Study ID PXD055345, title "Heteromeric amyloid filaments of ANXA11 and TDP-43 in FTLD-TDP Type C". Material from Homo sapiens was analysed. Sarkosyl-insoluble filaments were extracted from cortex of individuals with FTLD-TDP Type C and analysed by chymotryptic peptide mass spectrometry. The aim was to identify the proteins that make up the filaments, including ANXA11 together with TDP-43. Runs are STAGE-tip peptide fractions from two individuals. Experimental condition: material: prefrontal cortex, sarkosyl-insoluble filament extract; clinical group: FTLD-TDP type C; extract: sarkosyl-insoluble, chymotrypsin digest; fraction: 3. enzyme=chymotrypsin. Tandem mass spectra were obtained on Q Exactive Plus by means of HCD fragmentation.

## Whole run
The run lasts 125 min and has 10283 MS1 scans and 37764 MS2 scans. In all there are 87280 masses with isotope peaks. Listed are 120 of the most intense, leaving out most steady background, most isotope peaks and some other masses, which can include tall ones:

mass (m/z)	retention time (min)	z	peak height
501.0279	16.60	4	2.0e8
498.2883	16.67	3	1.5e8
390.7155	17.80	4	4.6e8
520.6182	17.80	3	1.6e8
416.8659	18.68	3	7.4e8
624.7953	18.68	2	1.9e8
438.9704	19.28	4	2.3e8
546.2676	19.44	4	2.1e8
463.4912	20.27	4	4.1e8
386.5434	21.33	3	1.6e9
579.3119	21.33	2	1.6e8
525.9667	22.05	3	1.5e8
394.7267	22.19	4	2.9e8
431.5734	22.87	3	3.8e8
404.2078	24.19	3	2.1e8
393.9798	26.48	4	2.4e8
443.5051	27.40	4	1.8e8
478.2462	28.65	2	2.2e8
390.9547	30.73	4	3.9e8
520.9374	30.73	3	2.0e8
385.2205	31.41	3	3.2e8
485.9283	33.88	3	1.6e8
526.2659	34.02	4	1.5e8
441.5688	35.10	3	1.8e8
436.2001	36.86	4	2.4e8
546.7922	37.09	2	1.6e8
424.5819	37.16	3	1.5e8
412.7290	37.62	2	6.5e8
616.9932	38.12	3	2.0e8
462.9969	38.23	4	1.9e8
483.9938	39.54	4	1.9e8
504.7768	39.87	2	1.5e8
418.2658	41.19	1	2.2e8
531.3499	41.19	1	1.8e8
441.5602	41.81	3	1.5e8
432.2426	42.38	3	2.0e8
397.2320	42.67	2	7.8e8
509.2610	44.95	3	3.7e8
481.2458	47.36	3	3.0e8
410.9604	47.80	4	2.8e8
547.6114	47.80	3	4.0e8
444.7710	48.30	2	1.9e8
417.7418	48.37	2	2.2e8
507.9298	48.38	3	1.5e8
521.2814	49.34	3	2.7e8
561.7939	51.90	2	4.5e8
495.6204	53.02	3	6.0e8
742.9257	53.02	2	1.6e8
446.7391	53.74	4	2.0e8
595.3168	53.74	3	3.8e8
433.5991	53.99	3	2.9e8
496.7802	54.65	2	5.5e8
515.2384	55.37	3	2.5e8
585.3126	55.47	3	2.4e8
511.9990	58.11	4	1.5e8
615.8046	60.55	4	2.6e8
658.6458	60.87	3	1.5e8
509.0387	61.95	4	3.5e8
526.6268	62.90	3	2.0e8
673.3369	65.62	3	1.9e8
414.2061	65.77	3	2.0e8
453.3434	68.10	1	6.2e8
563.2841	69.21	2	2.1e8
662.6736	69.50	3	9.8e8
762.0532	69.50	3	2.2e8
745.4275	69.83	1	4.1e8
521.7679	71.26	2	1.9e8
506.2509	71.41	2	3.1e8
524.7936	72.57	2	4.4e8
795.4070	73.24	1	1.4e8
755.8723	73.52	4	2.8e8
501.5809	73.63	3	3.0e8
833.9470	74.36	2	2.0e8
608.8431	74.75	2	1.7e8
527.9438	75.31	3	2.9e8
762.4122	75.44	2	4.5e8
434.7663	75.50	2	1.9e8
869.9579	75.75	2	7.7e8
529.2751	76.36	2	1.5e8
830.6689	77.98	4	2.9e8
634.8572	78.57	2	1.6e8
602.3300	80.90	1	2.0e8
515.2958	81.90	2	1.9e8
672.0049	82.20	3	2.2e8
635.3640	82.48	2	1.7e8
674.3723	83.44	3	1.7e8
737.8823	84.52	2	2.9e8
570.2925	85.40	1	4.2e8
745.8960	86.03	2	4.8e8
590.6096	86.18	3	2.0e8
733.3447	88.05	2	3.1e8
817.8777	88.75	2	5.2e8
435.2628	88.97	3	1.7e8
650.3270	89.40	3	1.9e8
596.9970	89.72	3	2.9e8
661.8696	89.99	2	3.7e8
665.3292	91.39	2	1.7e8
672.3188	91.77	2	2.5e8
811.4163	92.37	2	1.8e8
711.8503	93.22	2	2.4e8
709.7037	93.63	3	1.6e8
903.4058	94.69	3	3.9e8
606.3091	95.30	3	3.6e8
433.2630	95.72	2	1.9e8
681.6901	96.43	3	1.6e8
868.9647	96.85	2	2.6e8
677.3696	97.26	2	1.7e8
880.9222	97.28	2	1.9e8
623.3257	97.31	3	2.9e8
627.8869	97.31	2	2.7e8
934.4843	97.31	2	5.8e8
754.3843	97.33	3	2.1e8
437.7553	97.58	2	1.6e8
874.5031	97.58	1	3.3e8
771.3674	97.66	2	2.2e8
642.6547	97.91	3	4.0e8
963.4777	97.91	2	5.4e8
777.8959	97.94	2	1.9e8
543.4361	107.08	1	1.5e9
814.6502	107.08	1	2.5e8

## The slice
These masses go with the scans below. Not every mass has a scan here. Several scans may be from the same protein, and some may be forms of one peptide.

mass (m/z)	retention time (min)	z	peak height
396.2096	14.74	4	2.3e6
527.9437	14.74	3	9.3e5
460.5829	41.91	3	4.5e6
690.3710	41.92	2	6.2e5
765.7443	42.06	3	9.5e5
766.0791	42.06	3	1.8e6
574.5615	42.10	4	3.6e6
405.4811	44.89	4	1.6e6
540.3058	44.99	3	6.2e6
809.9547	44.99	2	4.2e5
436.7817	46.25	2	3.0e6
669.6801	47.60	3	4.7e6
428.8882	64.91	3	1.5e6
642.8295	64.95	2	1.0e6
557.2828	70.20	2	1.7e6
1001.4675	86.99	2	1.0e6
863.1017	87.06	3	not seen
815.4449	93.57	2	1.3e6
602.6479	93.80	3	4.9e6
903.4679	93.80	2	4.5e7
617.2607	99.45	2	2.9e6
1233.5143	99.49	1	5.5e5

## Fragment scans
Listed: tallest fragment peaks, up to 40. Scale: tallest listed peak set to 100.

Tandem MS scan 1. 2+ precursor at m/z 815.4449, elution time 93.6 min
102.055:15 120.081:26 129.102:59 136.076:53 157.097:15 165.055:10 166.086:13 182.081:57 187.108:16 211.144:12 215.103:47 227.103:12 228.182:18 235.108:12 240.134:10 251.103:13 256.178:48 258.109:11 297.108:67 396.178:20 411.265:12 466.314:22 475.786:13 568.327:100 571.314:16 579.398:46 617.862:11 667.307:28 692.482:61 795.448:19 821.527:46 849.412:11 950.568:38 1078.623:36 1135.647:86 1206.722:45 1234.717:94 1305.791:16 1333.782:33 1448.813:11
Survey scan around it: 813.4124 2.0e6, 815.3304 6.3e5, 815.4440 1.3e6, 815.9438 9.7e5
Shortlist: {"RVPLLLEEQGVVDY": 0.99}
Protein: CTP synthase 1 (CTPS1, P17812)
Labelled peaks: 182.081 y1, 297.108 y2, 396.178 y3, 256.178 b2, 466.314 b4, 579.398 b5, 692.482 b6, 821.527 b7, 411.265 b7 2+, 950.568 b8, 475.786 b8 2+, 1078.623 b9, 1135.647 b10, 568.327 b10 2+, 1234.717 b11, 617.862 b11 2+, 1333.782 b12, 1448.813 b13, 228.182 a2, 1206.722 a11, 1305.791 a12, 129.102 int(GV-CO), 157.097 int(GV), 187.108 int(VD-CO), 211.144 int(PL), 215.103 int(VD), 258.109 int(EQ), 102.055 imm(E), 136.076 imm(Y)

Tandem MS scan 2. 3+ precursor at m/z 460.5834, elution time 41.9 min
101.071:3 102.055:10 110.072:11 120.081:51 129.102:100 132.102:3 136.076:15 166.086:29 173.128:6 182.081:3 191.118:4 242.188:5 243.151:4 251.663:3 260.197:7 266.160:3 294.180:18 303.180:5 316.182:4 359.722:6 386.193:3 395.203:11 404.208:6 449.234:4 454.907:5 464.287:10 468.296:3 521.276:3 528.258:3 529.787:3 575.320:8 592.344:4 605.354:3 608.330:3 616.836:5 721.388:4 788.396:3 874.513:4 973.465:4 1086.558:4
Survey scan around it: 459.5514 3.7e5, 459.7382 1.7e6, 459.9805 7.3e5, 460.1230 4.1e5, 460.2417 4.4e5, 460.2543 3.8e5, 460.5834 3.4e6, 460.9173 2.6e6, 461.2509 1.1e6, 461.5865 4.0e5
Shortlist: {"KKC(cam)LEEQGLKF": 0.99}
Protein: CTP synthase 1 (CTPS1, P17812)
Labelled peaks: 166.086 y1, 294.180 y2, 464.287 y4, 592.344 y5, 721.388 y6, 129.102 b2 2+, 788.396 b6, 973.465 b8, 1086.558 b9, 575.320 y5-NH3, 386.193 b6-NH3 2+, 454.907 precursor-NH3 3+, 242.188 int(LK), 101.071 imm(Q), 102.055 imm(E), 120.081 imm(F)

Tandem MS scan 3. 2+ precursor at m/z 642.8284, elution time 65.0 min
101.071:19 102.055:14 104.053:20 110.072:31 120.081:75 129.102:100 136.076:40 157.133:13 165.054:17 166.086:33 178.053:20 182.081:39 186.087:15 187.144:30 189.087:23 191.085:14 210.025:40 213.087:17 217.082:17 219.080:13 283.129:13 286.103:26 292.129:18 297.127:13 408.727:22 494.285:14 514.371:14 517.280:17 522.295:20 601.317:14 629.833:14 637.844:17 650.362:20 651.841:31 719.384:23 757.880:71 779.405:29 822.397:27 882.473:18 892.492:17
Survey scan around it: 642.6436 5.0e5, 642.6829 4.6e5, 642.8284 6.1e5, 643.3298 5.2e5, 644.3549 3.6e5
Shortlist: {"DTSVKEKISMF": 0.90}
Protein: CTP synthase 1 (CTPS1, P17812)
Labelled peaks: 166.086 y1, 297.127 y2, 882.473 y7, 217.082 b2, 286.103 b3-H2O, 189.087 a2, 102.055 imm(E), 104.053 imm(M), 120.081 imm(F)

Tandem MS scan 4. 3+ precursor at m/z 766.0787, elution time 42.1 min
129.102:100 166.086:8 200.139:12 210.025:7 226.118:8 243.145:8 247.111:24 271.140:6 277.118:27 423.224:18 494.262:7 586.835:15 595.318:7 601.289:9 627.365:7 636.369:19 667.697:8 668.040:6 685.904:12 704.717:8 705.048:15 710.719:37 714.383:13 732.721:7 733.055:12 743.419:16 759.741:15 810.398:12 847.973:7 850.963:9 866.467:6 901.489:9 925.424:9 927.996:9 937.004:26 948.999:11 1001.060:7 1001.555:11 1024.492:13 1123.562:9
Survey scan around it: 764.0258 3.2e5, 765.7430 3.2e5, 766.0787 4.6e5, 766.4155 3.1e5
Shortlist: {"VGNKSDLTTKKVVDNTTAKEF isolated at M+1": 0.99}
Protein: Ras-related protein Rab-1B (RAB1B, Q9H0U4) (or a close relative)
Labelled peaks: 166.086 y1, 423.224 y3, 494.262 y4, 810.398 y7, 925.424 y8, 1024.492 y9, 1123.562 y10, 847.973 y15 2+, 948.999 y17 2+, 732.721 y20 3+, 271.140 b3, 601.289 b6, 714.383 b7, 586.835 b11 2+, 636.369 b12 2+, 685.904 b13 2+, 743.419 b14 2+, 850.963 b16 2+, 901.489 b17 2+, 937.004 b18 2+, 1001.060 b19 2+, 277.118 y2-H2O, 627.365 b12-H2O 2+, 927.996 b18-H2O 2+, 129.102 a2, 243.145 a3, 759.741 precursor-H2O 3+, 200.139 int(AK), 733.055 y20 3+ isotope, 1001.555 b19 2+ isotope

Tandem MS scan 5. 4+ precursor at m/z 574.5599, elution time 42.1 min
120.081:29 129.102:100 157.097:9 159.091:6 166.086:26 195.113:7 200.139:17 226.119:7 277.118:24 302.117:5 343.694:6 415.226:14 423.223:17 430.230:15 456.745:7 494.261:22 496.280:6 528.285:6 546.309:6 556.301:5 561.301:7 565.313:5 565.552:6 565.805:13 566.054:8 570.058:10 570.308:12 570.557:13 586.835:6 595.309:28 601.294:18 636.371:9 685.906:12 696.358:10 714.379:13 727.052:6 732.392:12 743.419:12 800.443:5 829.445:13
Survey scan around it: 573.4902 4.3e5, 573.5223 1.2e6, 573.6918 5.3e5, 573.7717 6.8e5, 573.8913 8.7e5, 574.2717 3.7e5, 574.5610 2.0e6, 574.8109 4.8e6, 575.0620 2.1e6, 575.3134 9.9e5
Shortlist: {"VGNKSDLTTKKVVDNTTAKEF": 0.99}
Protein: Ras-related protein Rab-1B (RAB1B, Q9H0U4) (or a close relative)
Labelled peaks: 166.086 y1, 423.223 y3, 494.261 y4, 595.309 y5, 696.358 y6, 157.097 b2, 601.294 b6, 714.379 b7, 586.835 b11 2+, 636.371 b12 2+, 685.906 b13 2+, 743.419 b14 2+, 800.443 b15 2+, 277.118 y2-H2O, 732.392 y13-NH3 2+, 129.102 a2, 570.058 precursor-H2O 4+, 570.308 precursor-NH3 4+, 200.139 int(AK), 430.230 int(TAKE), 120.081 imm(F), 570.557 precursor-NH3 4+ isotope

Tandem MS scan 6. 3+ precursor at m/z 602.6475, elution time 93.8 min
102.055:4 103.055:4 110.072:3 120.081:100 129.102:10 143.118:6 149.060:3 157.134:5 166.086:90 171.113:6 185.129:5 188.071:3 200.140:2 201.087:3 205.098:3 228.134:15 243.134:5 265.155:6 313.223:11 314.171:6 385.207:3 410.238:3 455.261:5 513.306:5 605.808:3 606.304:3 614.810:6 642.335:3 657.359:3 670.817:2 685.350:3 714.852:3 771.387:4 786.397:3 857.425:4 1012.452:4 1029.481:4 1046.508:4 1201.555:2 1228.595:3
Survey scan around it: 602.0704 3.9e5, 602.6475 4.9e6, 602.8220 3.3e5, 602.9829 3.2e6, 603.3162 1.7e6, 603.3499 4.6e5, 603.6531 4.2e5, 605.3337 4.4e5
Shortlist: {"IGGLNTETNEKALEAVF": 0.99}
Protein: RNA-binding motif protein, X chromosome (RBMX, P38159)
Labelled peaks: 166.086 y1, 265.155 y2, 171.113 b2, 228.134 b3, 455.261 b5, 685.350 b7, 786.397 b8, 1029.481 b10, 1228.595 b12, 614.810 b12 2+, 771.387 b15 2+, 1012.452 b10-NH3, 605.808 b12-H2O 2+, 606.304 b12-NH3 2+, 143.118 a2, 200.140 a3, 657.359 a7, 157.134 int(AL-CO), 185.129 int(AL), 201.087 int(EA), 243.134 int(LE), 313.223 int(KAL), 314.171 int(ALE), 385.207 int(ALEA), 102.055 imm(E), 120.081 imm(F)

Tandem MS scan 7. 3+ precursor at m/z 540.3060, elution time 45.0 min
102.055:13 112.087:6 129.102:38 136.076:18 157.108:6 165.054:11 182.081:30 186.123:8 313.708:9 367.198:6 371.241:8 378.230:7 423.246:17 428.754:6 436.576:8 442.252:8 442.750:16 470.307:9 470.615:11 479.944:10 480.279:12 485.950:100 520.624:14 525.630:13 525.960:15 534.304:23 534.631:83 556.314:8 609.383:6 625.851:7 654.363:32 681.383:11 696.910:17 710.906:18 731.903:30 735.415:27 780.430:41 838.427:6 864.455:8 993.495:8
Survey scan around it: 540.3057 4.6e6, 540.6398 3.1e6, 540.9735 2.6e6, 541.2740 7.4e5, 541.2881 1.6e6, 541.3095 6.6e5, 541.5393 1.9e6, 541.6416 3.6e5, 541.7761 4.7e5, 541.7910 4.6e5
Shortlist: {"RTIVREEGAVRGLY": 0.99}
Protein: Mitochondrial coenzyme A transporter SLC25A42 (SLC25A42, Q86VD7)
Labelled peaks: 182.081 y1, 735.415 y7, 864.455 y8, 993.495 y9, 681.383 y12 2+, 731.903 y13 2+, 371.241 b3, 186.123 b3 2+, 470.307 b4, 313.708 b5 2+, 378.230 b6 2+, 442.750 b7 2+, 556.314 b10 2+, 609.383 b5-NH3, 625.851 b11-NH3 2+, 654.363 b12-NH3 2+, 710.906 b13-NH3 2+, 534.304 precursor-H2O 3+, 534.631 precursor-NH3 3+, 102.055 imm(E), 112.087 imm(R-NH3), 136.076 imm(Y)

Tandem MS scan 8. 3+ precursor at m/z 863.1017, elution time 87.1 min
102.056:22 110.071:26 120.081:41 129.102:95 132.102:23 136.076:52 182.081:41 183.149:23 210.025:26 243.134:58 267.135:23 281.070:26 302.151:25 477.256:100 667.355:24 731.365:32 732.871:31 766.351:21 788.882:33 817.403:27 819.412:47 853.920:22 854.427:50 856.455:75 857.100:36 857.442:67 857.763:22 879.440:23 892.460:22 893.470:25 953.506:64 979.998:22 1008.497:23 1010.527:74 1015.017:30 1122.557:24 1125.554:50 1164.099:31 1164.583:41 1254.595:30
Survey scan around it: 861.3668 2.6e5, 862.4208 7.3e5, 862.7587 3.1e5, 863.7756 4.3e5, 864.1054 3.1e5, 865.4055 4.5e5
Shortlist: {"GSADNIAHLKDPLEDGPPEEAARAL isolated at M+1": 0.90}
Protein: Transmembrane and coiled-coil domains protein 2 (TMCC2, O75069)
Labelled peaks: 132.102 y1, 856.455 y8, 953.506 y9, 477.256 y9 2+, 1010.527 y10, 1125.554 y11, 1254.595 y12, 732.871 y14 2+, 854.427 y16 2+, 1015.017 y19 2+, 766.351 b8, 879.440 b9, 1122.557 b11, 731.365 b14 2+, 788.882 b15 2+, 817.403 b16 2+, 857.100 precursor-NH3 3+, 243.134 int(LE), 102.056 imm(E), 110.071 imm(H), 857.442 precursor-NH3 3+ isotope

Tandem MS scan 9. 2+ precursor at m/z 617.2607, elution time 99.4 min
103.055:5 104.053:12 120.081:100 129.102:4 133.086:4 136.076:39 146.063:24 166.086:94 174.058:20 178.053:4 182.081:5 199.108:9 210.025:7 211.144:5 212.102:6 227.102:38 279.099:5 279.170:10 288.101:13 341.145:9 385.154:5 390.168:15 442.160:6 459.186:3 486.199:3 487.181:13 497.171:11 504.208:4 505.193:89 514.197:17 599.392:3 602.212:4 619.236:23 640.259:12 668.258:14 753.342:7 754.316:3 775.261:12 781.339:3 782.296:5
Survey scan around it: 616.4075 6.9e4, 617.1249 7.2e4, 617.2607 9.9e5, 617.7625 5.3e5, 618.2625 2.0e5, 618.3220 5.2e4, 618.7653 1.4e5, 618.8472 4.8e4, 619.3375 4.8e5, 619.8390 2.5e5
Shortlist: {"(ac)-MNPEYDYLF": 0.99}
Protein: Ras-related protein Rab-1B (RAB1B, Q9H0U4) (or a close relative)
Labelled peaks: 166.086 y1, 279.170 y2, 174.058 b1, 288.101 b2, 385.154 b3, 514.197 b4, 497.171 b4-NH3, 775.261 b6-NH3, 146.063 a1, 486.199 a4, 199.108 int(PE-CO), 212.102 int(NP), 227.102 int(PE), 279.099 int(YD), 341.145 int(NPE), 390.168 int(PEY), 442.160 int(YDY), 504.208 int(NPEY), 505.193 int(PEYD), 668.258 int(PEYDY), 781.339 int(PEYDYL), 104.053 imm(M), 120.081 imm(F), 136.076 imm(Y)

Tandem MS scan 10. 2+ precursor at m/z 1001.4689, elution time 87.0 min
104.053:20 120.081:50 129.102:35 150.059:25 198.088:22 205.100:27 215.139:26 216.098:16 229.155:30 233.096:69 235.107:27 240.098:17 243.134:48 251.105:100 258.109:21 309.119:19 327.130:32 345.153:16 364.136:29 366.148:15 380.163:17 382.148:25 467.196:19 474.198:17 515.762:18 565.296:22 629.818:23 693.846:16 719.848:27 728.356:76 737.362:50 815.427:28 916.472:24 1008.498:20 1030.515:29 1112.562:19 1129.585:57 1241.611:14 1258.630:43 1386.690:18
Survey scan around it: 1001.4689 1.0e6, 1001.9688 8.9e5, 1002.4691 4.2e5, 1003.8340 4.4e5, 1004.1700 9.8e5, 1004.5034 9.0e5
Shortlist: {"LETSAKNATNVEQSFMTM": 0.90}
Labelled peaks: 150.059 y1, 251.105 y2, 382.148 y3, 243.134 b2, 815.427 b8, 916.472 b9, 1030.515 b10, 515.762 b10 2+, 1129.585 b11, 565.296 b11 2+, 1258.630 b12, 629.818 b12 2+, 1386.690 b13, 693.846 b13 2+, 737.362 b14 2+, 233.096 y2-H2O, 364.136 y3-H2O, 1112.562 b11-NH3, 1241.611 b12-NH3, 728.356 b14-H2O 2+, 215.139 a2, 198.088 int(TN-H2O), 216.098 int(TN), 235.107 int(SF), 240.098 int(EQ-H2O), 258.109 int(EQ), 366.148 int(SFM), 380.163 int(FMT), 467.196 int(SFMT), 104.053 imm(M), 120.081 imm(F)

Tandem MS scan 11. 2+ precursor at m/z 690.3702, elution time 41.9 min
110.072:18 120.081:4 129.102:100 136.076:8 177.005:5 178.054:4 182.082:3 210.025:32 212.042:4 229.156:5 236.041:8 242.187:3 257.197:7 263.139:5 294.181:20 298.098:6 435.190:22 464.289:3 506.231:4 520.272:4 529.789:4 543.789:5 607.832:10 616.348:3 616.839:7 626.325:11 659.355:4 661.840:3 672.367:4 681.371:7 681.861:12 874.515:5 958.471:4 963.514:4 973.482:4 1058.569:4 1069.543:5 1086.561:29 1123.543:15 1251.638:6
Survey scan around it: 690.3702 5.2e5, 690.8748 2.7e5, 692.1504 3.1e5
The same neutral mass as scan 2, in a different charge state and at about the same time. Shared peaks include scan 2's b8, b9, y2 and y4.
Shortlist: {"KKC(cam)LEEQGLKF": 0.99}
Protein: CTP synthase 1 (CTPS1, P17812)
Labelled peaks: 294.181 y2, 464.289 y4, 963.514 y8, 1123.543 y9, 1251.638 y10, 626.325 y10 2+, 257.197 b2, 659.355 b5, 973.482 b8, 1086.561 b9, 543.789 b9 2+, 607.832 b10 2+, 1069.543 b9-NH3, 1058.569 a9, 681.371 precursor-H2O 2+, 681.861 precursor-NH3 2+, 120.081 imm(F)

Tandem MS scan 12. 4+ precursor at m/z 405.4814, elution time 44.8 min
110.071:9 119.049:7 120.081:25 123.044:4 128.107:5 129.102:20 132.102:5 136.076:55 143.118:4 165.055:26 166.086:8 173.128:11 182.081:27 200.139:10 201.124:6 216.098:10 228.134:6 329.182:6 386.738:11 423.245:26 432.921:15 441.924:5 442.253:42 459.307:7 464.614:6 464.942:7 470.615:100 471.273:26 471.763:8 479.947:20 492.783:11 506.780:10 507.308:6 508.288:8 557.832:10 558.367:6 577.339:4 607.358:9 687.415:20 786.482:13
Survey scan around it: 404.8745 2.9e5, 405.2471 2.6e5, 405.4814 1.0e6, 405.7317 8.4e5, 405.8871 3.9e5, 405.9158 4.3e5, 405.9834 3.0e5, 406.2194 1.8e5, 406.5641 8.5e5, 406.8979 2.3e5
Shortlist: {"RTIVREEGAVRGLY": 0.90}
Protein: Mitochondrial coenzyme A transporter SLC25A42 (SLC25A42, Q86VD7)
Labelled peaks: 182.081 y1, 508.288 y4, 607.358 y5, 506.780 b9 2+, 423.245 b11 3+, 442.253 b12 3+, 479.947 b13 3+, 228.134 int(GAV), 136.076 imm(Y)

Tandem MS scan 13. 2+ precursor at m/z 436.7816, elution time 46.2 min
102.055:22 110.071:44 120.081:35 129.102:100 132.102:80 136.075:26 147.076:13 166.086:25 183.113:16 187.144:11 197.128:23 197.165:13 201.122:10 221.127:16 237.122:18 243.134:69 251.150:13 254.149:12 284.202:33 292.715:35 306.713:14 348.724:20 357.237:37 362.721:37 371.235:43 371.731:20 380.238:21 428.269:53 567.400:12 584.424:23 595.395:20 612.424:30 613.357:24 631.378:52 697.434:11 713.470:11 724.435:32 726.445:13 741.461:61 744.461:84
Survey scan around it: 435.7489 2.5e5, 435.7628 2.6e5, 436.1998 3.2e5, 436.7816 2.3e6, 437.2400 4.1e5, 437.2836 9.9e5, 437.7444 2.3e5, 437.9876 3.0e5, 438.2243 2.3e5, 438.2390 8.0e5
Shortlist: {"KIRTIEL": 0.85, "KITRIEI": 0.15}
Protein: Ras-related protein Rab-1B (RAB1B, Q9H0U4) (or a close relative)
Labelled peaks (top candidate): 132.102 y1, 631.378 y5, 744.461 y6, 612.424 b5, 306.713 b5 2+, 741.461 b6, 371.235 b6 2+, 243.134 y2-H2O, 726.445 y6-H2O, 595.395 b5-NH3, 724.435 b6-NH3, 362.721 b6-NH3 2+, 584.424 a5, 713.470 a6, 428.269 precursor-NH3 2+, 102.055 imm(E)

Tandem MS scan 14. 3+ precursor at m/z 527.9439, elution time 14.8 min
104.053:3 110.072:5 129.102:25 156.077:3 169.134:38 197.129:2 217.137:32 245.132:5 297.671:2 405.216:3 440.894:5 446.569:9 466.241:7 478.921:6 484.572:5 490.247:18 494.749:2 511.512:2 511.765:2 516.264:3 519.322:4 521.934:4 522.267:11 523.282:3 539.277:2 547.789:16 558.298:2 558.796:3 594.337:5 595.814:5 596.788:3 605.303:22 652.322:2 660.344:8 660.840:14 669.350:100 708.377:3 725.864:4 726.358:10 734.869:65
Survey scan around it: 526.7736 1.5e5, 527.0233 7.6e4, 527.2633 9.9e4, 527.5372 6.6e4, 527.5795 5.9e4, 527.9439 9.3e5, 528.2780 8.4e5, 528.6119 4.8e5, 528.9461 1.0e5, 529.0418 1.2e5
Shortlist: {"LMKDRETNKSRGF": 0.99}
Protein: RNA-binding motif protein, X chromosome (RBMX, P38159) (or a close relative)
Labelled peaks: 466.241 y4, 594.337 y5, 297.671 y5 2+, 708.377 y6, 405.216 y7 2+, 547.789 y9 2+, 605.303 y10 2+, 669.350 y11 2+, 446.569 y11 3+, 734.869 y12 2+, 490.247 y12 3+, 245.132 b2, 494.749 b8 2+, 558.796 b9 2+, 539.277 y9-NH3 2+, 596.788 y10-NH3 2+, 660.344 y11-H2O 2+, 660.840 y11-NH3 2+, 725.864 y12-H2O 2+, 726.358 y12-NH3 2+, 217.137 a2, 522.267 precursor-NH3 3+, 104.053 imm(M)

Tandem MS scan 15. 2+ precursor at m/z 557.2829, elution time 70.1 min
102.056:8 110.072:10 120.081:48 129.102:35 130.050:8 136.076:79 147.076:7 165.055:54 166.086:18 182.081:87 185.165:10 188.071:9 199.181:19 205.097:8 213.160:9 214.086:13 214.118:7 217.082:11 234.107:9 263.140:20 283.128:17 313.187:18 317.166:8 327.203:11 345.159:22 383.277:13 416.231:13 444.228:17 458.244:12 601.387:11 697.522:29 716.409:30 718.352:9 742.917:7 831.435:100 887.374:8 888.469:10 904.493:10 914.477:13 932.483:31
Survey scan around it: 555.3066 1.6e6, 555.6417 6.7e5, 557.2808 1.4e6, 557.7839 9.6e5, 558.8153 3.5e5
Shortlist: {"LLRFADDTY": 0.99}
Protein: Ras-related protein Rab-1B (RAB1B, Q9H0U4) (or a close relative)
Labelled peaks: 182.081 y1, 283.128 y2, 383.277 b3, 601.387 b5, 716.409 b6, 831.435 b7, 932.483 b8, 914.477 b8-H2O, 199.181 a2, 904.493 a8, 217.082 int(DT), 120.081 imm(F), 136.076 imm(Y)

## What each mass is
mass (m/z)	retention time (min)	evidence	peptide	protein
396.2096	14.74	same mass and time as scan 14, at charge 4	LMKDRETNKSRGF	RBMX (or a close relative)
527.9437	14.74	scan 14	LMKDRETNKSRGF	RBMX (or a close relative)
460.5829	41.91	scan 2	KKC(cam)LEEQGLKF	CTPS1
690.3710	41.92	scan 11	KKC(cam)LEEQGLKF	CTPS1
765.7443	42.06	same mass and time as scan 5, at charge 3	VGNKSDLTTKKVVDNTTAKEF	RAB1B (or a close relative)
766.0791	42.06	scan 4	VGNKSDLTTKKVVDNTTAKEF isolated at M+1	RAB1B (or a close relative)
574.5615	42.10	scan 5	VGNKSDLTTKKVVDNTTAKEF	RAB1B (or a close relative)
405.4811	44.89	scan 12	RTIVREEGAVRGLY	SLC25A42
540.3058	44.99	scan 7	RTIVREEGAVRGLY	SLC25A42
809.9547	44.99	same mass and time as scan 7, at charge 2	RTIVREEGAVRGLY	SLC25A42
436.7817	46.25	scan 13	KIRTIEL	RAB1B (or a close relative)
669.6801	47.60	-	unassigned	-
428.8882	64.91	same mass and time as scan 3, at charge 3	DTSVKEKISMF	CTPS1
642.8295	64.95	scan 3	DTSVKEKISMF	CTPS1
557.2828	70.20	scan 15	LLRFADDTY	RAB1B (or a close relative)
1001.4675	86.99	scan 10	LETSAKNATNVEQSFMTM	-
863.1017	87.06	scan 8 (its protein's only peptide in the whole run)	GSADNIAHLKDPLEDGPPEEAARAL isolated at M+1	TMCC2 (rests on one peptide)
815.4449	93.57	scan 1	RVPLLLEEQGVVDY	CTPS1
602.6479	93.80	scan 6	IGGLNTETNEKALEAVF	RBMX
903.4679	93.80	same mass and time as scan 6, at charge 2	IGGLNTETNEKALEAVF	RBMX
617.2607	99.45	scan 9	(ac)-MNPEYDYLF	RAB1B (or a close relative)
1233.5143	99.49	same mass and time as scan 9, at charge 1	(ac)-MNPEYDYLF	RAB1B (or a close relative)

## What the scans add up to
- Scans 1, 2, 3 and 11: 3 peptides of CTP synthase 1 (CTPS1, P17812). These scans cover residues 223-233, 252-265 and 489-499 of its 591 residues.
- Scans 4, 5, 9, 13 and 15: 4 peptides of Ras-related protein Rab-1B (RAB1B, Q9H0U4). These scans cover residues 1-9, 25-33, 46-52 and 119-139 of its 201 residues. Each could also come from a close relative.
- Scans 6 and 14: 2 peptides of RNA-binding motif protein, X chromosome (RBMX, P38159). These scans cover residues 12-28 and 39-51 of its 391 residues. 1 of the peptides could also come from a close relative.